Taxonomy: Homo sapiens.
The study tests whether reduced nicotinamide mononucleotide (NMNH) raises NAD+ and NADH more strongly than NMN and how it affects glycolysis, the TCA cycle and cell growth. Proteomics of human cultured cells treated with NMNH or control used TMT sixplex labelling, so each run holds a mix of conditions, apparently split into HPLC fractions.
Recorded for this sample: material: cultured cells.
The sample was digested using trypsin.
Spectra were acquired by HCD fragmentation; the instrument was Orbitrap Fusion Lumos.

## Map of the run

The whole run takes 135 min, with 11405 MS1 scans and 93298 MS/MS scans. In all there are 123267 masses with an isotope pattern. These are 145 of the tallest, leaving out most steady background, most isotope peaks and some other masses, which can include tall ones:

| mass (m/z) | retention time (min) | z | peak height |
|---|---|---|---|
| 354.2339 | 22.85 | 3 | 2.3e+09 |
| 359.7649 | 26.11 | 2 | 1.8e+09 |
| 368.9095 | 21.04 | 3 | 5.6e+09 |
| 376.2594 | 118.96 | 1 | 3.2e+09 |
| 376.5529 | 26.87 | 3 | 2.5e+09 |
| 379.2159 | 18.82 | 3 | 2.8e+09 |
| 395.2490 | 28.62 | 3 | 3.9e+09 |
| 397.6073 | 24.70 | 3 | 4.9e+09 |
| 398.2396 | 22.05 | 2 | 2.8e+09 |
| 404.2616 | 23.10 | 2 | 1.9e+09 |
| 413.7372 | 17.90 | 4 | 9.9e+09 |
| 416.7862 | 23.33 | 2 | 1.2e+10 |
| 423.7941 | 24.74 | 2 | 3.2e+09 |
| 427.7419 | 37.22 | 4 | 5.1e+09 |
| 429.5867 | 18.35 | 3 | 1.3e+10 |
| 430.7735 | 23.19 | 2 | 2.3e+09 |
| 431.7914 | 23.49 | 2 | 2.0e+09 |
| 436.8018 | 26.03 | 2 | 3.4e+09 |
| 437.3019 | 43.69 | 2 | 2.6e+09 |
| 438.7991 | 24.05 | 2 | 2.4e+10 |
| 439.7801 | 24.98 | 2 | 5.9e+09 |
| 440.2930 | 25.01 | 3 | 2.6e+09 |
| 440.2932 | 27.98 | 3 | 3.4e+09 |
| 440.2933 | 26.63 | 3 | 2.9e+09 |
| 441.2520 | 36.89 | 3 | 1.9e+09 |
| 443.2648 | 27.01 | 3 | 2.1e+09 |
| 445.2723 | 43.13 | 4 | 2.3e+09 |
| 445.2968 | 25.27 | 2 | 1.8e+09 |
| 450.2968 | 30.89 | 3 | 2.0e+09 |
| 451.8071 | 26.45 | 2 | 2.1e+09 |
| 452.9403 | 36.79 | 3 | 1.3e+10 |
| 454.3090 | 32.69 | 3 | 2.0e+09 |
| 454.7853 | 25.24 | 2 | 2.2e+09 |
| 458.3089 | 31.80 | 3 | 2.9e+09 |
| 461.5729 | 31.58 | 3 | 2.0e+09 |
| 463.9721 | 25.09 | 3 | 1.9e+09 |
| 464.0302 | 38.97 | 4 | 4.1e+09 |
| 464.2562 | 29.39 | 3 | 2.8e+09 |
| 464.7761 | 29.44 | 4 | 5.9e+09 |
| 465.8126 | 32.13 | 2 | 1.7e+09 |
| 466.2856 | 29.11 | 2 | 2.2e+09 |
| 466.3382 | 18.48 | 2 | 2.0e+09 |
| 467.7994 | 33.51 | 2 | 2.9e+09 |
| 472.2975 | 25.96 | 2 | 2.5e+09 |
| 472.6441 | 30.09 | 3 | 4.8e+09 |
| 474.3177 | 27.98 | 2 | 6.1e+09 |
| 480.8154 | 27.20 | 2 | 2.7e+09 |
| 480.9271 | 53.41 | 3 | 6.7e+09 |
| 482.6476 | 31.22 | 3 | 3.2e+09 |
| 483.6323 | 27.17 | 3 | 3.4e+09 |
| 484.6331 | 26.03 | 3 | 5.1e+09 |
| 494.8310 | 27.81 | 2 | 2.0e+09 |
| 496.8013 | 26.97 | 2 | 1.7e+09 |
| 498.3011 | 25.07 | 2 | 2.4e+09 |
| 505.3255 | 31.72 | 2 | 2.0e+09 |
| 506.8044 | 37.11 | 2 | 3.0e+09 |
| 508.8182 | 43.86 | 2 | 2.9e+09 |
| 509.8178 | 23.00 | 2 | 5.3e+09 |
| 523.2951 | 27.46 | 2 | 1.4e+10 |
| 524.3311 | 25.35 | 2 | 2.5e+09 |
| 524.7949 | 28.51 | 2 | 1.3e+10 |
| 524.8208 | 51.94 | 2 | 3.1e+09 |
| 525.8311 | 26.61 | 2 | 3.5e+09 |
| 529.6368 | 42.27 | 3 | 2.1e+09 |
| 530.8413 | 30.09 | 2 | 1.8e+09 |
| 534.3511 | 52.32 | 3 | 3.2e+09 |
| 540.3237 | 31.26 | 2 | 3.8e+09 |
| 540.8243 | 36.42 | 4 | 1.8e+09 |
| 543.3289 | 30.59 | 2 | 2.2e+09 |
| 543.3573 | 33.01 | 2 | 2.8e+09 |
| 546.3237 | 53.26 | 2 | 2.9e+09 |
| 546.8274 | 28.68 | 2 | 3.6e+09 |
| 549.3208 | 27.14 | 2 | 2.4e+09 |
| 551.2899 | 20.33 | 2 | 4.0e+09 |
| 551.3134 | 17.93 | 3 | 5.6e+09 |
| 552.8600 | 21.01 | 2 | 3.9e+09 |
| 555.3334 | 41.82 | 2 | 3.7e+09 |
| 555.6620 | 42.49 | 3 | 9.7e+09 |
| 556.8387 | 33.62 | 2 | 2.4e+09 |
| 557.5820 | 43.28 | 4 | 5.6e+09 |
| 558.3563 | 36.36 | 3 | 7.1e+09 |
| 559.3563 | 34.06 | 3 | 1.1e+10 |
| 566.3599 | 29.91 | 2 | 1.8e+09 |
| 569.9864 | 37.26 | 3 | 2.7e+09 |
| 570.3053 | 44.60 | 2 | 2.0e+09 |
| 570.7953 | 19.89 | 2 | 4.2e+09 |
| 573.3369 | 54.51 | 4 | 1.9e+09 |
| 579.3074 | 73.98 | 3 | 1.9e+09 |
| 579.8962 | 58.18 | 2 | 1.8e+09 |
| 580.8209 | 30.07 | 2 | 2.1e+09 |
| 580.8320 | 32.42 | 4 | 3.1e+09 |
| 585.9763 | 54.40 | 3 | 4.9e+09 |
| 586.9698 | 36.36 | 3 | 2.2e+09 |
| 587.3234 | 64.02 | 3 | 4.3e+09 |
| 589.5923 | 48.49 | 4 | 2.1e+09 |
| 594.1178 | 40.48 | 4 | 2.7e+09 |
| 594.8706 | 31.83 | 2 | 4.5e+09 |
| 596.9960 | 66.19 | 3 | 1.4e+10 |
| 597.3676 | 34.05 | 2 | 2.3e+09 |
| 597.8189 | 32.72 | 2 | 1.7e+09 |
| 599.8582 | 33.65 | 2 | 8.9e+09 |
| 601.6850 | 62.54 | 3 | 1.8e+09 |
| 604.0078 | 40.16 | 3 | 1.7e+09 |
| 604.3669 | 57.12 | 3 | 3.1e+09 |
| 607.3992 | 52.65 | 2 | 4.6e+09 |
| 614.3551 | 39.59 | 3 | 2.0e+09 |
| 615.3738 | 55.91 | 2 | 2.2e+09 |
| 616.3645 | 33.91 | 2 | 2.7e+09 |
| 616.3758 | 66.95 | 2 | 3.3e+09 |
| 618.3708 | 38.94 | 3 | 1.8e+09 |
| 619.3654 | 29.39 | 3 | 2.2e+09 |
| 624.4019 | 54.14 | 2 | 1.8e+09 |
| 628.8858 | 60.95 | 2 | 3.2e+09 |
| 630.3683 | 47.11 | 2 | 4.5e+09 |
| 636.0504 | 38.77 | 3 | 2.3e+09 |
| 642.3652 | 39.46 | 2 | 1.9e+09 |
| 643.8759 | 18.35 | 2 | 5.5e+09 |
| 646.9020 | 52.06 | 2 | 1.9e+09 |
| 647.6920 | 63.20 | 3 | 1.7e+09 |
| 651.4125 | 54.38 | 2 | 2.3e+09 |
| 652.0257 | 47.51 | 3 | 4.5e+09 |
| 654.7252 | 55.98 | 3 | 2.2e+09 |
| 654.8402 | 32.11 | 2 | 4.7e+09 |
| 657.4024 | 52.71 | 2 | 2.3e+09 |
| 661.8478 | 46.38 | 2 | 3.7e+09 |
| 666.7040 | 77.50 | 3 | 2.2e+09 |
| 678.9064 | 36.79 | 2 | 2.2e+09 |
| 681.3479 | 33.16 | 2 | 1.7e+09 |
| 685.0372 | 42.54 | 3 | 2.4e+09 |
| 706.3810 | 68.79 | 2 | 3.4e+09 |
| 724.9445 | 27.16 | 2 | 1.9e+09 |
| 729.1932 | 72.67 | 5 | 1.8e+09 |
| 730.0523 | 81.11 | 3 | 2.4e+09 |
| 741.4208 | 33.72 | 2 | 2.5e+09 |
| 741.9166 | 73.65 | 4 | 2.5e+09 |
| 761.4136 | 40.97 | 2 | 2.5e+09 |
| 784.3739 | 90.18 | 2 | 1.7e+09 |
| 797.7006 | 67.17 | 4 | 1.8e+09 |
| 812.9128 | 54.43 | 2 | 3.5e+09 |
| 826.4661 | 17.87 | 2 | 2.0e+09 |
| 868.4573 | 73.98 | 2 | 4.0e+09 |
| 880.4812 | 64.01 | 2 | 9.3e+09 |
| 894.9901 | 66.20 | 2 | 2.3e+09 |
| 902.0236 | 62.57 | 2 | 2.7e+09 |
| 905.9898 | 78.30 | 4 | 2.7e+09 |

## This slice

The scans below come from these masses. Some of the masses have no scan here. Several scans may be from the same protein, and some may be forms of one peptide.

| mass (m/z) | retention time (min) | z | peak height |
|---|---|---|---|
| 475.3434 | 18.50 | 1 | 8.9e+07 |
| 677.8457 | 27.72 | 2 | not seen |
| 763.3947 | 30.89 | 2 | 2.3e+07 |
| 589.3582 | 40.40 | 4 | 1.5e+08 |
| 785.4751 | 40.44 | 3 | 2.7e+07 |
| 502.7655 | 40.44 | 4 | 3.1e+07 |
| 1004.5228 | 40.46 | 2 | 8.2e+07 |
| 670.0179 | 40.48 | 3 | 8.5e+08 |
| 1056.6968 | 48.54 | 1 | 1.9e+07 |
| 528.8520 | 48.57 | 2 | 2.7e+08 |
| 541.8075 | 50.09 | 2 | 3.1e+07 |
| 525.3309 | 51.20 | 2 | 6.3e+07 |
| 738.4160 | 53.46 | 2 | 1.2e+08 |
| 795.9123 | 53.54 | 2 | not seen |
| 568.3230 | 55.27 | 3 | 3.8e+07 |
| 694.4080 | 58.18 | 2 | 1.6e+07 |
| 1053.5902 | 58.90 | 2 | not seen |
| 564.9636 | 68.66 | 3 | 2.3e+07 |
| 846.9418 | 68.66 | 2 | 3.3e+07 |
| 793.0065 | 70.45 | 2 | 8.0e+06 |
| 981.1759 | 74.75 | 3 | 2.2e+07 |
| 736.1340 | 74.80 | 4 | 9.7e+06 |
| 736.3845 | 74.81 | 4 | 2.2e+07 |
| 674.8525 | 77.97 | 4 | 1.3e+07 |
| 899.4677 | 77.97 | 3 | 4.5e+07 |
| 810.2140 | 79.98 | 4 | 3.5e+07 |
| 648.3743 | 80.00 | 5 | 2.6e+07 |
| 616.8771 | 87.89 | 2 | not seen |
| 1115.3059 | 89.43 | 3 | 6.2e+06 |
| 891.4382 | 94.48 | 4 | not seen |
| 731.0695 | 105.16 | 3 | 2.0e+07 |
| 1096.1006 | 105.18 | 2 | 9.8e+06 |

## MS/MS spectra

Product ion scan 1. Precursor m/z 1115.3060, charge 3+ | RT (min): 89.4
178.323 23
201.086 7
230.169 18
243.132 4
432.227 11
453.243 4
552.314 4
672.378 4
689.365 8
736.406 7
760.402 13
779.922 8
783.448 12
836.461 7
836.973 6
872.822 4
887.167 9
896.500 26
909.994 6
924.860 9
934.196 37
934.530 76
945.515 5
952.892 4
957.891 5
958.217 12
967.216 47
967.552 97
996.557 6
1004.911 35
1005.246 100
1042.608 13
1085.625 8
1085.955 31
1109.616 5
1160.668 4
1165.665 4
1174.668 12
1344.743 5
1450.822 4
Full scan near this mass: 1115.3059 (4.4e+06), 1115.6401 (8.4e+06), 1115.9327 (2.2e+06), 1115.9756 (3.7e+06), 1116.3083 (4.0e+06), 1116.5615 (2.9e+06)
Peak labels: intact tag at 230.169; b6 at 760.402; b16++ at 1174.668; b2 at 432.227; b5 at 689.365; b11++ at 779.922; b10++ at 736.406; y2-H2O at 201.086; b12++ at 836.461; b13++ at 909.994; y11 at 996.557; precursor-NH3+++ at 1109.616; b14++ at 945.515; b16-H2O++ at 1165.665; b9++ at 672.378
Leading candidate: [TMT6plex]-SDGSLAPEK[TMT6plex]QSLFATK[TMT6plex]PGGGALVLLEA
Posterior probability: 90%
Protein: N-acetylgalactosamine kinase (GALK2, Q01415)

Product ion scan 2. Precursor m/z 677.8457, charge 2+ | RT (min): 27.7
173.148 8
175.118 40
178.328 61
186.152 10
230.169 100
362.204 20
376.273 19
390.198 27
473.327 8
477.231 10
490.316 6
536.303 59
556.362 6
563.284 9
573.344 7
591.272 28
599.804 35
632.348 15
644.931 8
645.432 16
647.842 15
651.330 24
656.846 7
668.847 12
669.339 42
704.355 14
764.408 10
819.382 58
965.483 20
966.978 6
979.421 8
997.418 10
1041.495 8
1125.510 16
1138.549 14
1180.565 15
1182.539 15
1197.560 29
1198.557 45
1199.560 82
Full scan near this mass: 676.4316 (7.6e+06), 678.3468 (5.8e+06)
Peak labels: intact tag at 230.169; y2 at 536.303; b5 at 819.382; b3 at 591.272; b1 at 390.198; y3 at 651.330; y6 at 965.483; a1 at 362.204; y1 at 376.273; b4 at 704.355; y4 at 764.408; b2 at 477.231
Leading candidate: [TMT6plex]-C[Carbamidomethyl]SNIDC[Carbamidomethyl]K[TMT6plex]
Posterior probability: 99%
Protein: DNA polymerase alpha catalytic subunit (POLA1, P09884)

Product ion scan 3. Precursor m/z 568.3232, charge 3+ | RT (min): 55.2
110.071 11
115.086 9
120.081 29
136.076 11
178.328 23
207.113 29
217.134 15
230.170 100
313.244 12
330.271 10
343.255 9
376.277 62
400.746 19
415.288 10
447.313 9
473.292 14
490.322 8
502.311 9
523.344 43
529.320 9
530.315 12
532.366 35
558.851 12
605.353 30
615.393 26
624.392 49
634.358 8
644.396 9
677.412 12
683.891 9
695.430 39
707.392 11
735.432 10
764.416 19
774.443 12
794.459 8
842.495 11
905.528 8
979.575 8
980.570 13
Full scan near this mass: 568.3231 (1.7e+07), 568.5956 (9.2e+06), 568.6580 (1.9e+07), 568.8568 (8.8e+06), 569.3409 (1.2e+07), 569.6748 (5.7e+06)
Peak labels: intact tag at 230.170; y1 at 376.277; y3 at 624.392; y2 at 523.344; y4 at 695.430; a2 at 207.113; F immonium at 120.081; b5 at 764.416; int(DK[TMT6plex]G) at 530.315; y8++ at 677.412; y5 at 842.495; b4 at 707.392
Leading candidate: SFDK[TMT6plex]GPFATFK[TMT6plex]
Posterior probability: 99%
Protein: WD repeat-containing protein 82 (WDR82, Q6UXN9)

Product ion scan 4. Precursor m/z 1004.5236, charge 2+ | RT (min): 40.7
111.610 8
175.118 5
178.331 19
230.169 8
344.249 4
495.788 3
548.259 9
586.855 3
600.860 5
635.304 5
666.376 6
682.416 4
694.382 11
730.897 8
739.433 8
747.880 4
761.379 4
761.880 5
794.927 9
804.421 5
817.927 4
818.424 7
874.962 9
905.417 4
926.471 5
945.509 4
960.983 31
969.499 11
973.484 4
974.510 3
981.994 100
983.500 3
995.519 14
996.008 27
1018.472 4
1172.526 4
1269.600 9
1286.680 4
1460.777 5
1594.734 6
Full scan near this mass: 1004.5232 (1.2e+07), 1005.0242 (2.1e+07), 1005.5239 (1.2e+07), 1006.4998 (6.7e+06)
Peak labels: precursor-NH3++ at 996.008; precursor-H2O++ at 995.519; y5 at 548.259; y12 at 1269.600; b14++ at 794.927; intact tag at 230.169; b6 at 739.433; b13++ at 730.897; b12++ at 666.376; y17 at 1594.734; b13 at 1460.777; y1 at 175.118; y12++ at 635.304; b11++ at 600.860; b5 at 682.416; y9 at 1018.472; b9++ at 495.788
Leading candidate: [TMT6plex]-R[Dimethyl]GGPGGPPGPLMEQMGGR
Posterior probability: 90%
Protein: RNA-binding protein EWS (EWSR1, Q01844)

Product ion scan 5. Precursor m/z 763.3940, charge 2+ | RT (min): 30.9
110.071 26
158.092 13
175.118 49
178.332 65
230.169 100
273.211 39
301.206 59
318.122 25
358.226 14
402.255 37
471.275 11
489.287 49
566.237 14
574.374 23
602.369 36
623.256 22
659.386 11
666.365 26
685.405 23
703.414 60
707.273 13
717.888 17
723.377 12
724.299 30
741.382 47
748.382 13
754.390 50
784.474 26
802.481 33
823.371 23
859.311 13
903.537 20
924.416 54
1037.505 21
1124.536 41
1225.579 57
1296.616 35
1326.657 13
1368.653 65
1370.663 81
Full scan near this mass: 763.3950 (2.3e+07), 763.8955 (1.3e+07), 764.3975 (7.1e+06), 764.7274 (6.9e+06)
Peak labels: intact tag at 230.169; b5 at 703.414; b1 at 301.206; y12 at 1225.579; y9 at 924.416; precursor-H2O++ at 754.390; b3 at 489.287; y1 at 175.118; y11 at 1124.536; a1 at 273.211; b2 at 402.255; b4 at 602.369; b6 at 802.481; y7 at 724.299; b6-H2O at 784.474; y2-NH3 at 318.122; y8 at 823.371; b5-H2O at 685.405; a4 at 574.374; y6 at 623.256; y10 at 1037.505; b7 at 903.537; y5 at 566.237; y1-NH3 at 158.092; y7-NH3 at 707.273; b3-H2O at 471.275
Leading candidate: [TMT6plex]-ATSITVTGSGSC[Carbamidomethyl]R
Posterior probability: 99%
Protein: Dystroglycan 1 (DAG1, Q14118)

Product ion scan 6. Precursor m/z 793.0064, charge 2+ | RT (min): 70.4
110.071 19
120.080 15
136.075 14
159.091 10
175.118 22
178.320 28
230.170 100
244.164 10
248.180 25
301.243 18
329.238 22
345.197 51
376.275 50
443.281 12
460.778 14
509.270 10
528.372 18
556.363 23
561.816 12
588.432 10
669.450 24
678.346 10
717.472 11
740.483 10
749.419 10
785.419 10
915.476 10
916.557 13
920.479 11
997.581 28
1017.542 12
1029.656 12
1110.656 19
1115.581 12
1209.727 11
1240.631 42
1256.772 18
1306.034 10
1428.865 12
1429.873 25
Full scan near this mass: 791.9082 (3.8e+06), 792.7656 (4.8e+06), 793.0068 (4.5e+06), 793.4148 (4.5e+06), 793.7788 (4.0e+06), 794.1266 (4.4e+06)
Peak labels: intact tag at 230.170; y1 at 376.275; b8 at 997.581; b5 at 669.450; b4 at 556.363; b1 at 329.238; b9 at 1110.656; a4 at 528.372; a1 at 301.243; y10 at 1256.772; y6 at 916.557; y7 at 1029.656; b3 at 443.281; y4 at 717.472; b10 at 1209.727; b6 at 740.483; y3 at 588.432
Leading candidate: [TMT6plex]-VGGILAQEIVK[TMT6plex]
Posterior probability: 99%
Protein: SUMO-activating enzyme subunit 1 (SAE1, Q9UBE0)

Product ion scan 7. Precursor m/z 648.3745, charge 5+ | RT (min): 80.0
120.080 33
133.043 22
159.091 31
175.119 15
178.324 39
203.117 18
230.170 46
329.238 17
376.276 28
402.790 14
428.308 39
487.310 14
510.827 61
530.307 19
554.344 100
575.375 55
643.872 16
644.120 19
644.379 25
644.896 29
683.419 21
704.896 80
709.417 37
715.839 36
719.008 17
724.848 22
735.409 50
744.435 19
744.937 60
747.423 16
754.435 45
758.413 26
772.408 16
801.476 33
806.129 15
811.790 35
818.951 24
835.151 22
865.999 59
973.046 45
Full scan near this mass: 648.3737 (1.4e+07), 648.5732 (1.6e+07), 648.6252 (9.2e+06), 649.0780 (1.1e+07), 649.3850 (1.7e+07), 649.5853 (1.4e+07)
Peak labels: y6++ at 554.344; y8++ at 704.896; y5++ at 510.827; b9++ at 744.937; b11++ at 865.999; b3 at 575.375; b4 at 735.409; intact tag at 230.170; b13++ at 973.046; y9++ at 754.435; b2 at 428.308; b8++ at 709.417; F immonium at 120.080; b10++ at 801.476; W immonium at 159.091; b7++ at 644.896; y1 at 376.276; y10++ at 818.951; y16+++ at 835.151; C(cam) immonium at 133.043; b1 at 329.238; y3++ at 402.790; int(K[TMT6plex]E) at 487.310
Leading candidate: [TMT6plex]-VVFC[Carbamidomethyl]PVK[TMT6plex]EALEVDWSSEK[TMT6plex]AK[TMT6plex]
Posterior probability: 99%
Protein: SUMO-activating enzyme subunit 1 (SAE1, Q9UBE0)

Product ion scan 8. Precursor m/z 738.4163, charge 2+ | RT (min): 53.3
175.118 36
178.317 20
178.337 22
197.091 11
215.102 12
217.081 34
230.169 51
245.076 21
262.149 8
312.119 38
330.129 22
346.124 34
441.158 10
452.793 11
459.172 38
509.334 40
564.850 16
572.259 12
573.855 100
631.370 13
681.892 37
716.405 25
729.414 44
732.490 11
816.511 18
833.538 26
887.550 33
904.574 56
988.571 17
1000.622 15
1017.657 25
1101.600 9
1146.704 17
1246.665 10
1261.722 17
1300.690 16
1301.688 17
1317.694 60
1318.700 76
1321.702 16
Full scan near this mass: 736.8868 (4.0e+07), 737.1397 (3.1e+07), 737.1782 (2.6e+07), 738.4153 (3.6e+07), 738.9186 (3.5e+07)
Peak labels: y8++ at 573.855; y6 at 904.574; intact tag at 230.169; precursor-H2O++ at 729.414; y7++ at 509.334; b4 at 459.172; b3-H2O at 312.119; y10++ at 681.892; y1 at 175.118; int(TDE) at 346.124; int(TD) at 217.081; y6-NH3 at 887.550; y5 at 833.538; y7 at 1017.657; b3 at 330.129; int(DE) at 245.076; y5-NH3 at 816.511; y9 at 1261.722; y8 at 1146.704; y8-H2O++ at 564.850; y7-NH3 at 1000.622; y9++ at 631.370; b2 at 215.102; b5 at 572.259; y4 at 732.490; b2-H2O at 197.091; y6++ at 452.793; b4-H2O at 441.158; b8 at 1101.600; y2 at 262.149
Leading candidate: [Acetyl]-ATDELATK[TMT6plex]LSR
Posterior probability: 99%
Protein: EF-hand domain-containing protein D2 (EFHD2, Q96C19)

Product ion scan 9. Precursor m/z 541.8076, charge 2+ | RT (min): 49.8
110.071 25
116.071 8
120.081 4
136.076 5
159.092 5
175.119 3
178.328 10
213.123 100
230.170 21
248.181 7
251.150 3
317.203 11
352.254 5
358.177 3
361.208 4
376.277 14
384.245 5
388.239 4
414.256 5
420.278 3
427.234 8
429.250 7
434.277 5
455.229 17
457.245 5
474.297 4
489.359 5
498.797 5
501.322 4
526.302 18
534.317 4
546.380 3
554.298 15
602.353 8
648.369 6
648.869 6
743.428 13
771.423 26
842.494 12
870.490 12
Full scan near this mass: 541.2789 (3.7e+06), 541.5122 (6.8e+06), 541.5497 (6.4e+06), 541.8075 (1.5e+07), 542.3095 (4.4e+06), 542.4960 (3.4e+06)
Peak labels: y2 at 213.123; b5 at 771.423; intact tag at 230.170; int(PPPY) at 455.229; int(PPPYV) at 554.298; a5 at 743.428; a6 at 842.494; b6 at 870.490; b1 at 317.203; y1 at 116.071; b2 at 414.256; y4-H2O at 457.245; Y immonium at 136.076; int(PPY) at 358.177
Leading candidate: [TMT6plex]-SPPPYVPP
Posterior probability: 98%
Protein: Dystroglycan 1 (DAG1, Q14118)

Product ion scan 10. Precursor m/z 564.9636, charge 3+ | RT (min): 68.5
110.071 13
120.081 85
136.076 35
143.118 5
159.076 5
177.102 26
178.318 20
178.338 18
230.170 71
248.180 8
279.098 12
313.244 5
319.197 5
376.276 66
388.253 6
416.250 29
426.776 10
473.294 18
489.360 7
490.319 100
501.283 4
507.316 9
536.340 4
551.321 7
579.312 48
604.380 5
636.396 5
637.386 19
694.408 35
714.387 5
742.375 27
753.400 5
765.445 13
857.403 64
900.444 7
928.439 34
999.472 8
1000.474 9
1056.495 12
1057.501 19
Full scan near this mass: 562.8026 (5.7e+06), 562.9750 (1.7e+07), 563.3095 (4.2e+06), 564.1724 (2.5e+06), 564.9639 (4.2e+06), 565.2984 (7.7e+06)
Peak labels: y2 at 490.319; F immonium at 120.081; intact tag at 230.170; y1 at 376.276; b4 at 857.403; b2 at 579.312; Y immonium at 136.076; y4 at 694.408; b5 at 928.439; b1 at 416.250; b3 at 742.375; y3 at 637.386; y2-NH3 at 473.294; y5 at 765.445; b7 at 1056.495; int(YN[Deamidated]) at 279.098; b6 iso1 at 1000.474; b6 at 999.472; a2 at 551.321; a5 at 900.444; a1 at 388.253; a3 at 714.387; y3++ at 319.197
Leading candidate: [TMT6plex]-WYYN[Deamidated]AAGFNK[TMT6plex]
Posterior probability: 99%
Protein: Cytochrome b-c1 complex subunit 7 (UQCRB, P14927)

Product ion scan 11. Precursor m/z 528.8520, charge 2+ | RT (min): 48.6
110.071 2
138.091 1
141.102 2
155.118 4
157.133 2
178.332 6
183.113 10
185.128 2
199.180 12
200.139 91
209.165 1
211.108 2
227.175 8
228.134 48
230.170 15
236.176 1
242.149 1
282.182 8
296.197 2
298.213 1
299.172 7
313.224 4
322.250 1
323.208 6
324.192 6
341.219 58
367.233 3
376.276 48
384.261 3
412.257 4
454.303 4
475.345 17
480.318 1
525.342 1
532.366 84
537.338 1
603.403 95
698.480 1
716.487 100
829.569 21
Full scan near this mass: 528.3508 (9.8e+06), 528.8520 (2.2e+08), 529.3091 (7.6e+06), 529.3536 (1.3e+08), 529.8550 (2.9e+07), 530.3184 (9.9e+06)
Peak labels: y5 at 716.487; y4 at 603.403; a2 at 200.139; y3 at 532.366; b3 at 341.219; y1 at 376.276; b2 at 228.134; y6 at 829.569; y2 at 475.345; intact tag at 230.170; int(LI-CO) at 199.180; int(LI) at 227.175; b3-NH3 at 324.192; b3-H2O at 323.208; b4 at 454.303; a3 at 313.224; int(LA) at 185.128; int(LA-CO) at 157.133; b2-NH3 at 211.108; int(LAG) at 242.149; int(ILA) at 298.213; b5 at 525.342
Leading candidate: NLILAGVK[TMT6plex]
Posterior probability: 99%
Protein: SUMO-activating enzyme subunit 1 (SAE1, Q9UBE0)

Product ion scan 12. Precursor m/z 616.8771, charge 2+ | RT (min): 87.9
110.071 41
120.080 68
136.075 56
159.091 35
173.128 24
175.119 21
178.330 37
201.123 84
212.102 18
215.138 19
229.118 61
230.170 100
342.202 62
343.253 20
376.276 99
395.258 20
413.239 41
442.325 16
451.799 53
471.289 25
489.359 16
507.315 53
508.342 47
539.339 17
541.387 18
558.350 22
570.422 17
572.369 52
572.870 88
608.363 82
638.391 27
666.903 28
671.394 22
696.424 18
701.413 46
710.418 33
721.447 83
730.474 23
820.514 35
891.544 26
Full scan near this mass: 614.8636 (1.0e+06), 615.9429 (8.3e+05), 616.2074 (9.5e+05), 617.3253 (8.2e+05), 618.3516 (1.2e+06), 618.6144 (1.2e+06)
Peak labels: intact tag at 230.170; y1 at 376.276; a2 at 201.123; y4 at 721.447; y3 at 608.363; b3 at 342.202; b2 at 229.118; y2 at 507.315; b4 at 413.239; y5 at 820.514; y6 at 891.544
Leading candidate: DILAVLTMK[TMT6plex]
Posterior probability: 99%
Protein: Heat shock 70 kDa protein 14 (HSPA14, Q0VDF9)

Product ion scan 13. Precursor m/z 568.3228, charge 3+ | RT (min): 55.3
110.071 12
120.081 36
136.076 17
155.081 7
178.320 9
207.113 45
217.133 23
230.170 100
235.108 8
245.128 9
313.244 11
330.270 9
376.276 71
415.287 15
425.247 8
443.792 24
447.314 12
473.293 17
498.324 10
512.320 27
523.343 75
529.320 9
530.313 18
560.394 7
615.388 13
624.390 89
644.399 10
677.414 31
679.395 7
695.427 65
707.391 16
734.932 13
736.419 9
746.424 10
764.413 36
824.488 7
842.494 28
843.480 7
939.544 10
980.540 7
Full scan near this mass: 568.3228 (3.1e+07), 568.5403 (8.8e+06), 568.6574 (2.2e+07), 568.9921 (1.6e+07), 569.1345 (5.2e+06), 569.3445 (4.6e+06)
The same precursor as scan 3 and at about the same time. Shared peaks include scan 3's b4, b5, y1, y2, y3, y4, y5 and y8++.
Peak labels: intact tag at 230.170; y3 at 624.390; y2 at 523.343; y1 at 376.276; y4 at 695.427; a2 at 207.113; F immonium at 120.081; b5 at 764.413; y8++ at 677.414; y5 at 842.494; int(PF-CO) at 217.133; int(DK[TMT6plex]G) at 530.313; int(DK[TMT6plex]) at 473.293; b4 at 707.391; int(K[TMT6plex]G) at 415.287; y9++ at 734.932; y6 at 939.544; int(PF) at 245.128; a5 at 736.419; b2 at 235.108; y5-H2O at 824.488; a4 at 679.395; int(GP) at 155.081
Leading candidate: SFDK[TMT6plex]GPFATFK[TMT6plex]
Posterior probability: 99%
Protein: WD repeat-containing protein 82 (WDR82, Q6UXN9)

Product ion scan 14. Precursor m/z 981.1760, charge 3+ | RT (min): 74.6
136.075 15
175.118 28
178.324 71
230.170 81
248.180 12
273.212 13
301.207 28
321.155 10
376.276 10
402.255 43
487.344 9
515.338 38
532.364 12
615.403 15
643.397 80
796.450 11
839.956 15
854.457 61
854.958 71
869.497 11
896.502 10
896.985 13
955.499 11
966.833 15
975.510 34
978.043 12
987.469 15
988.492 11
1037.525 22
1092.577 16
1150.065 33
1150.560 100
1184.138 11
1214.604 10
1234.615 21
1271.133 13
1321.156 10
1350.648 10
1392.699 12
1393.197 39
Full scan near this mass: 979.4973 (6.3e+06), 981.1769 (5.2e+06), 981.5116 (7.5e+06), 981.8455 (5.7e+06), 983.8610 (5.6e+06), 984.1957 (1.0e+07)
Peak labels: intact tag at 230.170; b4 at 643.397; y11++ iso1 at 854.958; y11++ at 854.457; b2 at 402.255; b3 at 515.338; precursor-NH3+++ at 975.510; y16++ at 1150.065; b1 at 301.207; y1 at 175.118; b9 at 1234.615; b15++ at 1092.577; b11++ at 839.956; y7 at 987.469; Y immonium at 136.075; a4 at 615.403; a1 at 273.212; b6 at 869.497; y19++ at 1321.156; y2-NH3 at 321.155; y10 at 1350.648; b12++ at 896.502; a3 at 487.344
Leading candidate: [TMT6plex]-ATLQPEYSDK[TMT6plex]SLYTQLC[Carbamidomethyl]FYR
Posterior probability: 99%
Protein: DNA polymerase alpha catalytic subunit (POLA1, P09884)

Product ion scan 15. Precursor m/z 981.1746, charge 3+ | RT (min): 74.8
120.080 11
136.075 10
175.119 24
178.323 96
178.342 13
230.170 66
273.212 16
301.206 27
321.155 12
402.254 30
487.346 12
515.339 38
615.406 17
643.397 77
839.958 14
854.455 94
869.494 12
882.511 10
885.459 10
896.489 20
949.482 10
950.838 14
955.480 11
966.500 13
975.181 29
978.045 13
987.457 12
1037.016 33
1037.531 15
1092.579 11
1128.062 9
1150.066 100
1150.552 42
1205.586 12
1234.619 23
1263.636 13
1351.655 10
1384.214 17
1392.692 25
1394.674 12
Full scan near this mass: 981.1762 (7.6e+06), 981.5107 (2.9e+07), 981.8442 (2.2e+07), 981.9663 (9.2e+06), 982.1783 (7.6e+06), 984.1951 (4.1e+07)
Same precursor as scan 14 and at about the same time. Recurring here: scan 14's b9, b11++, b12++, b15++, y1, y7, y11++ and y16++.
Peak labels: y16++ at 1150.066; y11++ at 854.455; b4 at 643.397; intact tag at 230.170; y8 at 1150.552; b3 at 515.339; y14++ at 1037.016; b2 at 402.254; precursor-H2O+++ at 975.181; b1 at 301.206; y1 at 175.119; b9 at 1234.619; b12++ at 896.489; b19++ at 1384.214; a4 at 615.406; a1 at 273.212; b11++ at 839.958; b13++ at 978.045; y9 at 1263.636; y2-NH3 at 321.155; a3 at 487.346; y17-NH3++ at 1205.586; y7 at 987.457; b6 at 869.494; F immonium at 120.080; b15++ at 1092.579; y13++ at 955.480; int(PEYSDK[TMT6plex]) at 949.482; Y immonium at 136.075
Leading candidate: [TMT6plex]-ATLQPEYSDK[TMT6plex]SLYTQLC[Carbamidomethyl]FYR
Posterior probability: 99%
Protein: DNA polymerase alpha catalytic subunit (POLA1, P09884)

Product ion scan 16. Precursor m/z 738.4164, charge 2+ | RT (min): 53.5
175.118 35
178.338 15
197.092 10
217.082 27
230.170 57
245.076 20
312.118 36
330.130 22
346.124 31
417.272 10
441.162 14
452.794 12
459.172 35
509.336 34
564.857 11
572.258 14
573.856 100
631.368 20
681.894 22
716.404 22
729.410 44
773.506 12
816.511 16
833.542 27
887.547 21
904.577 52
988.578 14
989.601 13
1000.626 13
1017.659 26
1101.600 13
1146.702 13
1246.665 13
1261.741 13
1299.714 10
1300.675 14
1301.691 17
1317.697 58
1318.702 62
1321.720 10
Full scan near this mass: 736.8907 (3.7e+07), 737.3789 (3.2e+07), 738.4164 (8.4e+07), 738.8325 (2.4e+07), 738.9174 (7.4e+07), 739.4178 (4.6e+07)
The same precursor as scan 8 and at about the same time. The peaks in common include scan 8's y6++, y7, y7++, y8, y8++, y9, y9++ and y10++.
Peak labels: y8++ at 573.856; intact tag at 230.170; y6 at 904.577; precursor-H2O++ at 729.410; b3-H2O at 312.118; y1 at 175.118; b4 at 459.172; y7++ at 509.336; int(TDE) at 346.124; int(TD) at 217.082; y5 at 833.542; y7 at 1017.659; y10++ at 681.894; b3 at 330.130; y6-NH3 at 887.547; int(DE) at 245.076; y9++ at 631.368; y5-NH3 at 816.511; b5 at 572.258; b4-H2O at 441.162; b8 at 1101.600; y8 at 1146.702; y9 at 1261.741; y7-NH3 at 1000.626; y6++ at 452.794; y8-H2O++ at 564.857; b2-H2O at 197.092; y5++ at 417.272
Leading candidate: [Acetyl]-ATDELATK[TMT6plex]LSR
Posterior probability: 99%
Protein: EF-hand domain-containing protein D2 (EFHD2, Q96C19)

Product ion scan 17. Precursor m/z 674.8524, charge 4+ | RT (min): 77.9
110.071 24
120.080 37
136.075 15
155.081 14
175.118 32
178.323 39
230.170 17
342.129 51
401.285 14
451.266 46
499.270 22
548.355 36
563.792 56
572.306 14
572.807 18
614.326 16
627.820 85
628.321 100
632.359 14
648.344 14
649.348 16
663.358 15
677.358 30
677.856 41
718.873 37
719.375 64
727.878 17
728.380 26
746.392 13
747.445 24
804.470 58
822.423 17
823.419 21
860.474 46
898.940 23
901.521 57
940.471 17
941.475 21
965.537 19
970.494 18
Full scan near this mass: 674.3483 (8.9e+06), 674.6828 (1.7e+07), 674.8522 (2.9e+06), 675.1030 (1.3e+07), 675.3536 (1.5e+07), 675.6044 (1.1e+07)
Peak labels: b9++ iso1 at 628.321; b9++ at 627.820; b11-H2O++ iso1 at 719.375; y7 at 804.470; y8 at 901.521; b8++ at 563.792; int(PED) at 342.129; y8++ at 451.266; b6 at 860.474; b10++ iso1 at 677.856; F immonium at 120.080; b11-H2O++ at 718.873; y4 at 548.355; y1 at 175.118; b10++ at 677.358; b11++ iso1 at 728.380; H immonium at 110.071; y6 at 747.445; b7++ at 499.270; b11++ at 727.878; intact tag at 230.170; int(PGAQFL) at 614.326; b4 at 632.359; int(PG) at 155.081; y3 at 401.285
Leading candidate: [TMT6plex]-GLTMLDHEQVTPEDPGAQFLIR
Posterior probability: 99%
Protein: SUMO-activating enzyme subunit 1 (SAE1, Q9UBE0)

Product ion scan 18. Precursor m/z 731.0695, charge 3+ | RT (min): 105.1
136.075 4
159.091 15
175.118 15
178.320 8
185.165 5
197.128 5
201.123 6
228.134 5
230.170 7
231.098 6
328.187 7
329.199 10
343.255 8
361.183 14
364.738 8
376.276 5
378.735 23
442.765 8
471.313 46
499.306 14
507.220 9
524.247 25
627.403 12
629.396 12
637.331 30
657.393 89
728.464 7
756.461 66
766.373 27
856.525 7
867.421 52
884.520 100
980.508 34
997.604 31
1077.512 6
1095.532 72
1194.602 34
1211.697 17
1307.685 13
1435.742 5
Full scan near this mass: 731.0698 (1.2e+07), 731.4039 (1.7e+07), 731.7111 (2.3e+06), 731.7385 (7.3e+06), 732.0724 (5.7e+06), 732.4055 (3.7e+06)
Peak labels: b5 at 884.520; b3 at 657.393; y9 at 1095.532; b4 at 756.461; y7 at 867.421; b2 at 471.313; y10 at 1194.602; y8 at 980.508; b6 at 997.604; y5 at 637.331; y6 at 766.373; y4 at 524.247; b8 at 1211.697; y1 at 175.118; W immonium at 159.091; y3 at 361.183; y11 at 1307.685; a3 at 629.396; y4-NH3 at 507.220; b1 at 343.255; int(LVD) at 328.187; a5 at 856.525; a4 at 728.464; intact tag at 230.170; y9-H2O at 1077.512; int(TE) at 231.098; y12 at 1435.742; int(VQ) at 228.134; Y immonium at 136.075
Leading candidate: [TMT6plex]-LQWVQLVDLTEIYGER
Posterior probability: 99%
Protein: General transcription factor 3C polypeptide 4 (GTF3C4, Q9UKN8)

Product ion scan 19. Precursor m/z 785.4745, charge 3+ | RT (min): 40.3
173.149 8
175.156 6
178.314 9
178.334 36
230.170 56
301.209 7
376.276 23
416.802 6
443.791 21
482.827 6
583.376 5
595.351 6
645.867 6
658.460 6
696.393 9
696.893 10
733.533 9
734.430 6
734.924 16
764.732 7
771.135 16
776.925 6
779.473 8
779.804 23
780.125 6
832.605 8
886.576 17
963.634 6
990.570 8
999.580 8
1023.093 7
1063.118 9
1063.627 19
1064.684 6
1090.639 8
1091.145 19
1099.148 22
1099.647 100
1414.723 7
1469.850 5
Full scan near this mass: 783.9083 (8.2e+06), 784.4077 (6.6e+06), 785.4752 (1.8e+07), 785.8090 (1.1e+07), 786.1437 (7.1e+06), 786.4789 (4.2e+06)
Peak labels: intact tag at 230.170; precursor-NH3+++ at 779.804; y1 at 376.276; b4++ at 443.791; b4 at 886.576; y9++ at 734.924; b9++ iso1 at 696.893; y2 at 733.533; b9++ at 696.393; precursor-H2O+++ at 779.473; y3 at 832.605; b1 at 301.209; y4 at 963.634; b8++ at 645.867; b2 at 658.460; y3++ at 416.802; b7++ at 595.351; y5 at 1064.684; y6++ at 583.376
Leading candidate: [TMT6plex]-AK[TMT6plex]LDSSETTMVK[TMT6plex]K[TMT6plex]
Posterior probability: 99%
Protein: SUMO-activating enzyme subunit 1 (SAE1, Q9UBE0)

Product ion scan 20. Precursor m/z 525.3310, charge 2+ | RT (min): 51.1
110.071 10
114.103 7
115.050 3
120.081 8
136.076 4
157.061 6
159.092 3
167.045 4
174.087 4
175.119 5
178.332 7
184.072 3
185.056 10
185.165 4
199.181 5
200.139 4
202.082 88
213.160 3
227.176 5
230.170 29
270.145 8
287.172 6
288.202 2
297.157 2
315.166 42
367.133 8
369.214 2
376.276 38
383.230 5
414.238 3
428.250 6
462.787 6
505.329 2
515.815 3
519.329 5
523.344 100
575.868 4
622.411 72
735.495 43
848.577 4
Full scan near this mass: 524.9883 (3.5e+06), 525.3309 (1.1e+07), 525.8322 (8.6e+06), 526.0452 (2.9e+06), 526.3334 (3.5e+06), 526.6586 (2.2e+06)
Peak labels: y2 at 523.344; b2 at 202.082; y3 at 622.411; y4 at 735.495; b3 at 315.166; y1 at 376.276; intact tag at 230.170; b2-NH3 at 185.056; F immonium at 120.081; b4 at 428.250; a3 at 287.172; int(IL) at 227.176; int(IL-CO) at 199.181; int(LV-CO) at 185.165; a2 at 174.087; y5 at 848.577; int(LV) at 213.160; b2-H2O at 184.072; b3-H2O at 297.157
Leading candidate: SNILVFK[TMT6plex]
Posterior probability: 98%
Protein: Heat shock 70 kDa protein 14 (HSPA14, Q0VDF9)

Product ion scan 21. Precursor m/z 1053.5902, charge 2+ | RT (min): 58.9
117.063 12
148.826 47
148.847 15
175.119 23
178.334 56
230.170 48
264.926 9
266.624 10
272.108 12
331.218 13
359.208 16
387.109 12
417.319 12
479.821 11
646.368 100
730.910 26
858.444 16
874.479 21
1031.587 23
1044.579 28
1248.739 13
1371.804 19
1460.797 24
Peak labels: y5 at 646.368; intact tag at 230.170; precursor-H2O++ at 1044.579; b9++ at 730.910; b9 at 1460.797; y1 at 175.119; b11++ at 874.479; y10 at 1371.804; b1 at 359.208; y7 at 858.444; b7 at 1248.739; a1 at 331.218
Leading candidate: [TMT6plex]-EFTQGVK[TMT6plex]PDWTIAR
Posterior probability: 90%
Protein: m-AAA protease-interacting protein 1, mitochondrial (MAIP1, Q8WWC4)

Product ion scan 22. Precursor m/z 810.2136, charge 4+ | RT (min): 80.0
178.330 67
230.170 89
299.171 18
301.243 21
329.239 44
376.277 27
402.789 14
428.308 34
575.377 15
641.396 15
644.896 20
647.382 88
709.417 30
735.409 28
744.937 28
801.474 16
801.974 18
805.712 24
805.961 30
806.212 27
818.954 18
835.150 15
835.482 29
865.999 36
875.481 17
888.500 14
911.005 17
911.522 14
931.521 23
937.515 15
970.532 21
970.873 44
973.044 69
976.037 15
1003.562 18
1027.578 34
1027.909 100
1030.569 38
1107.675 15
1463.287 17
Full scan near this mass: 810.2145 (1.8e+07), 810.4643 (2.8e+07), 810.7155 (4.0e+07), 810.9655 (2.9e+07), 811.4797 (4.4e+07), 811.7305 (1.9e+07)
The same neutral mass as scan 7, at another charge and at about the same time. Shared peaks include scan 7's b9++, b10++, b11++, b13++, y1, y3++, y10++ and y16+++.
Peak labels: intact tag at 230.170; y7++ at 647.382; b13++ at 973.044; b1 at 329.239; y19+++ iso1 at 970.873; b11++ at 865.999; b2 at 428.308; b8++ at 709.417; precursor-NH3++++ at 805.961; y16+++ iso1 at 835.482; b4 at 735.409; b9++ at 744.937; y1 at 376.277; precursor-NH3++++ iso1 at 806.212; precursor-H2O++++ at 805.712; b6 at 931.521; y19+++ at 970.532; a1 at 301.243; b7++ at 644.896; b10++ iso1 at 801.974; y10++ at 818.954; y12++ at 911.005; y11++ at 875.481; b10++ at 801.474; y18+++ at 937.515; y6 at 1107.675; y16+++ at 835.150; b3 at 575.377; y3++ at 402.789; y17+++ at 888.500
Leading candidate: [TMT6plex]-VVFC[Carbamidomethyl]PVK[TMT6plex]EALEVDWSSEK[TMT6plex]AK[TMT6plex]
Posterior probability: 99%
Protein: SUMO-activating enzyme subunit 1 (SAE1, Q9UBE0)

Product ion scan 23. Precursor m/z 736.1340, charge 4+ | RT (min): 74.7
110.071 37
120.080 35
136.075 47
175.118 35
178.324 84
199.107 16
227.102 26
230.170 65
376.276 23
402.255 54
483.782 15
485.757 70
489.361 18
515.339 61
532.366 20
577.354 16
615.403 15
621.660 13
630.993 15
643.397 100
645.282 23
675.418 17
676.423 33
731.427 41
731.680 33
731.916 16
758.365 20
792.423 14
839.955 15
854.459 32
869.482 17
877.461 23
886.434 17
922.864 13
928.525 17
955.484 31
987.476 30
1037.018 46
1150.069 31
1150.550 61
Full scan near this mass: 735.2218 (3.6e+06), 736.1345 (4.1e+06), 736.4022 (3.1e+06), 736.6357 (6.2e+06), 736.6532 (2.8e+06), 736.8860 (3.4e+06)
The same neutral mass as scan 14, at another charge and at about the same time. Shared peaks include that scan's b3, b4, b6, b11++, y1, y7, y11++ and y16++.
Peak labels: b4 at 643.397; intact tag at 230.170; b3 at 515.339; y8 at 1150.550; b2 at 402.255; Y immonium at 136.075; y14++ at 1037.018; y1 at 175.118; F immonium at 120.080; y11++ at 854.459; y13++ at 955.484; y16++ at 1150.069; y7 at 987.476; int(PE) at 227.102; y4 at 645.282; y5 at 758.365; b6 at 869.482; y6 at 886.434; int(PE-CO) at 199.107; b11++ at 839.955; a4 at 615.403
Leading candidate: [TMT6plex]-ATLQPEYSDK[TMT6plex]SLYTQLC[Carbamidomethyl]FYR
Posterior probability: 99%
Protein: DNA polymerase alpha catalytic subunit (POLA1, P09884)

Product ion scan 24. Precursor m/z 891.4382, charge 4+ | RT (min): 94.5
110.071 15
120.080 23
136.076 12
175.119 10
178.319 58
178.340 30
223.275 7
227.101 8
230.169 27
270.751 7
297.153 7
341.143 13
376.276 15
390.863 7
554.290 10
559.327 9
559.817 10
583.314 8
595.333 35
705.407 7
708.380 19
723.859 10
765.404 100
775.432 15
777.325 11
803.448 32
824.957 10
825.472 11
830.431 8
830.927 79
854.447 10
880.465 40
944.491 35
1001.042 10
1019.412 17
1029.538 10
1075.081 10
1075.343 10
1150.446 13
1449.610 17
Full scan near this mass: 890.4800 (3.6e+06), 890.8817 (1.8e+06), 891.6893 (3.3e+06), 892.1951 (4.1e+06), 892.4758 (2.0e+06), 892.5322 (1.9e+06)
Peak labels: b9++ at 765.404; b10++ at 830.927; b11++ at 880.465; b12++ at 944.491; b6++ at 595.333; intact tag at 230.169; b8++ at 708.380; y12 at 1449.610; y8 at 1019.412; H immonium at 110.071; y9 at 1150.446; int(PEN) at 341.143; y6 at 777.325; b5++ at 559.817; b13++ at 1001.042; y1 at 175.119; int(PE) at 227.101
Leading candidate: [TMT6plex]-K[TMT6plex]IC[Carbamidomethyl]EEAPENMVQLLGELMNQSHMSC[Carbamidomethyl]R
Posterior probability: 99%
Protein: N-acetylgalactosamine kinase (GALK2, Q01415)

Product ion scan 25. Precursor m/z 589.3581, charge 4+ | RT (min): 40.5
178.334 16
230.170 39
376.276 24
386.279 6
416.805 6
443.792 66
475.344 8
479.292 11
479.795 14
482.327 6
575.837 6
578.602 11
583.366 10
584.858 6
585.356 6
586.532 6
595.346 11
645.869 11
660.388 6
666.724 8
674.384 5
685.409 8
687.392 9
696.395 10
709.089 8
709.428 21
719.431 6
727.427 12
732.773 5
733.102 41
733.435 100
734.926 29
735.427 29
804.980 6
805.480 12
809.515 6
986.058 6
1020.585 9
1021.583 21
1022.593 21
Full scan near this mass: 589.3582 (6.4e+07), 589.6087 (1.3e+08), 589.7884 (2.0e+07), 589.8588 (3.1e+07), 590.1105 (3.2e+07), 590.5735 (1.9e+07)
Same neutral mass as scan 19, at another charge and at about the same time. Recurring here: scan 19's b4++, b7++, b8++, b9++, y1, y3++ and y9++.
Peak labels: b4++ at 443.792; intact tag at 230.170; y9++ iso1 at 735.427; y9++ at 734.926; y1 at 376.276; b7++ at 595.346; b8++ at 645.869; b9++ at 696.395; b9-H2O++ at 687.392; y12+++ at 685.409; y3++ at 416.805; y4++ at 482.327; b3++ at 386.279; precursor-H2O++++ at 584.858; b12+++ at 660.388
Leading candidate: [TMT6plex]-AK[TMT6plex]LDSSETTMVK[TMT6plex]K[TMT6plex]
Posterior probability: 98%
Protein: SUMO-activating enzyme subunit 1 (SAE1, Q9UBE0)

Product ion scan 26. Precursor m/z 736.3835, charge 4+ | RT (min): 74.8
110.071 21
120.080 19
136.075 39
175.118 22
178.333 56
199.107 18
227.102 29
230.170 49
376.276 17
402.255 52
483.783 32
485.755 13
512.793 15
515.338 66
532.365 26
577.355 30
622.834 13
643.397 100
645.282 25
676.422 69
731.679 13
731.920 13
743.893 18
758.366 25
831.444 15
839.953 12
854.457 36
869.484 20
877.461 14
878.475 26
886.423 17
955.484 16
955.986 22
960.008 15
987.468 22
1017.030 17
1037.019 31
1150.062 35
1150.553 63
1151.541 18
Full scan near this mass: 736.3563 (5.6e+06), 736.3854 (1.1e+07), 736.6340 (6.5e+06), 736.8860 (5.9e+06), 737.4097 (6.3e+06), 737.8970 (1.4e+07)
Peak labels: b4 at 643.397; b3 at 515.338; b2 at 402.255; intact tag at 230.170; Y immonium at 136.075; y11++ at 854.457; y16++ at 1150.062; y14++ at 1037.019; int(PE) at 227.102; y4 at 645.282; y5 at 758.366; y1 at 175.118; y13++ iso1 at 955.986; y7 at 987.468; b6 at 869.484; F immonium at 120.080; int(PE-CO) at 199.107; y6 at 886.423; y13++ at 955.484; b11-NH3++ at 831.444; b11++ at 839.953
Leading candidate: [TMT6plex]-ATLQPEYSDK[TMT6plex]SLYTQLC[Carbamidomethyl]FYR isolated at M+1
Posterior probability: 99%
Protein: DNA polymerase alpha catalytic subunit (POLA1, P09884)

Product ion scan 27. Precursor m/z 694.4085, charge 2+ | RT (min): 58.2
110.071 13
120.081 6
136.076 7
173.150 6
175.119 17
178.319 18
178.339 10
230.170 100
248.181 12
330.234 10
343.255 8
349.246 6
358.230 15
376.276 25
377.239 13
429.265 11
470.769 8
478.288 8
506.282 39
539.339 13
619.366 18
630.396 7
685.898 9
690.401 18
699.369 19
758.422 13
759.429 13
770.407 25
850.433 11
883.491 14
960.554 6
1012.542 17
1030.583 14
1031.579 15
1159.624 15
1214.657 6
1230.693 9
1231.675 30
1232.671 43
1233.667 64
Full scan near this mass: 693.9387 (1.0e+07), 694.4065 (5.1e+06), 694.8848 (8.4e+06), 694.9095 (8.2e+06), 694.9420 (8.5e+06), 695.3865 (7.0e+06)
Peak labels: intact tag at 230.170; y1 at 175.119; b8-NH3 at 1012.542; b1 at 358.230; y10 iso1 at 1031.579; y10 at 1030.583; y7 at 759.429; b5 at 758.422; b2 at 429.265; a1 at 330.234; precursor-NH3++ at 685.898; y6 at 630.396
Leading candidate: [TMT6plex]-QALSEVTAALR
Posterior probability: 99%
Protein: Stromal interaction molecule 1 (STIM1, Q13586)
Looks chimeric with: [TMT6plex]-FEIAC[Carbamidomethyl]YK[TMT6plex], charge 2, m/z 694.89; its peaks: y1 at 376.276; b2 at 506.282; y2 at 539.339; b3 at 619.366; b4 at 690.401; y3 at 699.369; y4 at 770.407; b5 at 850.433; y5 at 883.491

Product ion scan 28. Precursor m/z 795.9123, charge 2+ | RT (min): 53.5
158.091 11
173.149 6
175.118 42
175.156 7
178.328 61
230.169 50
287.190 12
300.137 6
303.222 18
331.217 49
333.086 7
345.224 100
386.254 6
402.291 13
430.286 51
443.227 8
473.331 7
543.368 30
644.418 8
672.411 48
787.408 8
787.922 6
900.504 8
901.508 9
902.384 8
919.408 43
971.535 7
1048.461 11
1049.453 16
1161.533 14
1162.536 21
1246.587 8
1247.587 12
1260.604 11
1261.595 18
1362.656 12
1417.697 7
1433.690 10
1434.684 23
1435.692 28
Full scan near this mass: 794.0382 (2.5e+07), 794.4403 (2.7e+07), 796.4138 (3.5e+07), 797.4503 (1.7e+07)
Peak labels: y3 at 345.224; b2 at 430.286; intact tag at 230.169; b1 at 331.217; b4 at 672.411; y8 at 919.408; y1 at 175.118; b3 at 543.368; a1 at 303.222; y10 at 1161.533; a2 at 402.291; b9 iso1 at 1247.587; y11 at 1260.604; y1-NH3 at 158.091; b6 iso1 at 901.508; b6 at 900.504; y8-NH3 at 902.384; a4 at 644.418; y4-NH3 at 443.227; b9 at 1246.587; b7 at 971.535; int(C[Carbamidomethyl]DG) at 333.086; int(PMA) at 300.137
Leading candidate: [TMT6plex]-TVIEPMAC[Carbamidomethyl]DGLR
Posterior probability: 99%
Protein: Plasma membrane calcium-transporting ATPase 4 (ATP2B4, P23634)

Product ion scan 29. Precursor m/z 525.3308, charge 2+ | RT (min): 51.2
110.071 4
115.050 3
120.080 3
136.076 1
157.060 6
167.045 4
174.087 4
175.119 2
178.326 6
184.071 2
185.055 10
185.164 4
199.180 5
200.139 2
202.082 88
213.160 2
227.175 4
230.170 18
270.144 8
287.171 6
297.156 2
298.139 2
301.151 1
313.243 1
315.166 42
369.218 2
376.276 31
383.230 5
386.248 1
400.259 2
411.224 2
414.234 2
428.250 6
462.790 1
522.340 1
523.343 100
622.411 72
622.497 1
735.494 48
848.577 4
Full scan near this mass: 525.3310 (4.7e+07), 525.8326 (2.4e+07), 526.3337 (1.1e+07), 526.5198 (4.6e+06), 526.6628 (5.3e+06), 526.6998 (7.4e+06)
The same precursor as scan 20 and at about the same time. Shared peaks include that scan's b2, b3, b4, y1, y2, y3, y4 and y5.
Peak labels: y2 at 523.343; b2 at 202.082; y3 at 622.411; y4 at 735.494; b3 at 315.166; y1 at 376.276; intact tag at 230.170; b2-NH3 at 185.055; b4 at 428.250; a3 at 287.171; int(IL-CO) at 199.180; int(IL) at 227.175; a2 at 174.087; int(LV-CO) at 185.164; y5 at 848.577; F immonium at 120.080; b2-H2O at 184.071; b3-H2O at 297.156; b4-NH3 at 411.224; int(LV) at 213.160; b3-NH3 at 298.139
Leading candidate: SNILVFK[TMT6plex]
Posterior probability: 98%
Protein: Heat shock 70 kDa protein 14 (HSPA14, Q0VDF9)

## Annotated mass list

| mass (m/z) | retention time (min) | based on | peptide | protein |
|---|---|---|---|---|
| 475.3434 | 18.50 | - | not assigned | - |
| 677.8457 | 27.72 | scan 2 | [TMT6plex]-C[Carbamidomethyl]SNIDC[Carbamidomethyl]K[TMT6plex] | POLA1 |
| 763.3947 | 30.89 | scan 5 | [TMT6plex]-ATSITVTGSGSC[Carbamidomethyl]R | DAG1 |
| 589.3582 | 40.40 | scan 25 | [TMT6plex]-AK[TMT6plex]LDSSETTMVK[TMT6plex]K[TMT6plex] | SAE1 |
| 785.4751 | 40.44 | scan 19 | [TMT6plex]-AK[TMT6plex]LDSSETTMVK[TMT6plex]K[TMT6plex] | SAE1 |
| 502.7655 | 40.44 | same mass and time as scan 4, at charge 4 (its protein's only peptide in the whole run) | [TMT6plex]-R[Dimethyl]GGPGGPPGPLMEQMGGR | EWSR1 (rests on one peptide) |
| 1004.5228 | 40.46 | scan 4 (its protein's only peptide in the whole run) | [TMT6plex]-R[Dimethyl]GGPGGPPGPLMEQMGGR | EWSR1 (rests on one peptide) |
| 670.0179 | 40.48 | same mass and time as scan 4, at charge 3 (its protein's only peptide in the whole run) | [TMT6plex]-R[Dimethyl]GGPGGPPGPLMEQMGGR | EWSR1 (rests on one peptide) |
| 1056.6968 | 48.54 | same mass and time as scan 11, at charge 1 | NLILAGVK[TMT6plex] | SAE1 |
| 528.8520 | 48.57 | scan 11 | NLILAGVK[TMT6plex] | SAE1 |
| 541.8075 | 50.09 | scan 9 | [TMT6plex]-SPPPYVPP | DAG1 |
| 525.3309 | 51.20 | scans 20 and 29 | SNILVFK[TMT6plex] | HSPA14 |
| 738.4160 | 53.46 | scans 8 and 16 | [Acetyl]-ATDELATK[TMT6plex]LSR | EFHD2 |
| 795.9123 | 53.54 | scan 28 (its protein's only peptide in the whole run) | [TMT6plex]-TVIEPMAC[Carbamidomethyl]DGLR | ATP2B4 (rests on one peptide) |
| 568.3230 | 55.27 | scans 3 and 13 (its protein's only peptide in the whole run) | SFDK[TMT6plex]GPFATFK[TMT6plex] | WDR82 (rests on one peptide) |
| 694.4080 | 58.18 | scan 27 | [TMT6plex]-QALSEVTAALR | STIM1 |
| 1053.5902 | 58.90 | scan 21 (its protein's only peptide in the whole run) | [TMT6plex]-EFTQGVK[TMT6plex]PDWTIAR | MAIP1 (rests on one peptide) |
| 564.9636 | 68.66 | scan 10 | [TMT6plex]-WYYN[Deamidated]AAGFNK[TMT6plex] | UQCRB |
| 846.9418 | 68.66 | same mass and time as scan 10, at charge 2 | [TMT6plex]-WYYN[Deamidated]AAGFNK[TMT6plex] | UQCRB |
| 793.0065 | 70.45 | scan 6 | [TMT6plex]-VGGILAQEIVK[TMT6plex] | SAE1 |
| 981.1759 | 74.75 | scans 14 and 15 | [TMT6plex]-ATLQPEYSDK[TMT6plex]SLYTQLC[Carbamidomethyl]FYR | POLA1 |
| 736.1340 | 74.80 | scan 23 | [TMT6plex]-ATLQPEYSDK[TMT6plex]SLYTQLC[Carbamidomethyl]FYR | POLA1 |
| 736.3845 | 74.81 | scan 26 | [TMT6plex]-ATLQPEYSDK[TMT6plex]SLYTQLC[Carbamidomethyl]FYR isolated at M+1 | POLA1 |
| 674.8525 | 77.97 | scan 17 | [TMT6plex]-GLTMLDHEQVTPEDPGAQFLIR | SAE1 |
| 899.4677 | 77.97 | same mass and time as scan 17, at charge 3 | [TMT6plex]-GLTMLDHEQVTPEDPGAQFLIR | SAE1 |
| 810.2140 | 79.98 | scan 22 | [TMT6plex]-VVFC[Carbamidomethyl]PVK[TMT6plex]EALEVDWSSEK[TMT6plex]AK[TMT6plex] | SAE1 |
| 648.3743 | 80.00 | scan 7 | [TMT6plex]-VVFC[Carbamidomethyl]PVK[TMT6plex]EALEVDWSSEK[TMT6plex]AK[TMT6plex] | SAE1 |
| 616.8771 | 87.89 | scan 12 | DILAVLTMK[TMT6plex] | HSPA14 |
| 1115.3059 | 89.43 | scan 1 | [TMT6plex]-SDGSLAPEK[TMT6plex]QSLFATK[TMT6plex]PGGGALVLLEA | GALK2 |
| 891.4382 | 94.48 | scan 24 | [TMT6plex]-K[TMT6plex]IC[Carbamidomethyl]EEAPENMVQLLGELMNQSHMSC[Carbamidomethyl]R | GALK2 |
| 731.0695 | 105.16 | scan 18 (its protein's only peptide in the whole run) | [TMT6plex]-LQWVQLVDLTEIYGER | GTF3C4 (rests on one peptide) |
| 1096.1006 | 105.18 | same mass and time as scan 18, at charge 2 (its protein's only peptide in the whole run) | [TMT6plex]-LQWVQLVDLTEIYGER | GTF3C4 (rests on one peptide) |

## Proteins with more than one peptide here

- Scans 1 and 24: 2 peptides of N-acetylgalactosamine kinase (GALK2, Q01415). These scans cover residues 347-372 and 432-458 of its 458 residues.
- Scans 2, 14, 15, 23 and 26: 2 peptides of DNA polymerase alpha catalytic subunit (POLA1, P09884). These scans cover residues 1310-1316 and 1377-1396 of its 1462 residues.
- Scans 5 and 9: 2 peptides of Dystroglycan 1 (DAG1, Q14118). These scans cover residues 702-714 and 888-895 of its 895 residues.
- Scans 6, 7, 11, 17, 19, 22 and 25: 5 peptides of SUMO-activating enzyme subunit 1 (SAE1, Q9UBE0). These scans cover residues 54-83, 197-209, 211-230 and 306-316 of its 346 residues.
- Scans 12, 20 and 29: 2 peptides of Heat shock 70 kDa protein 14 (HSPA14, Q0VDF9). These scans cover residues 191-197 and 475-483 of its 509 residues.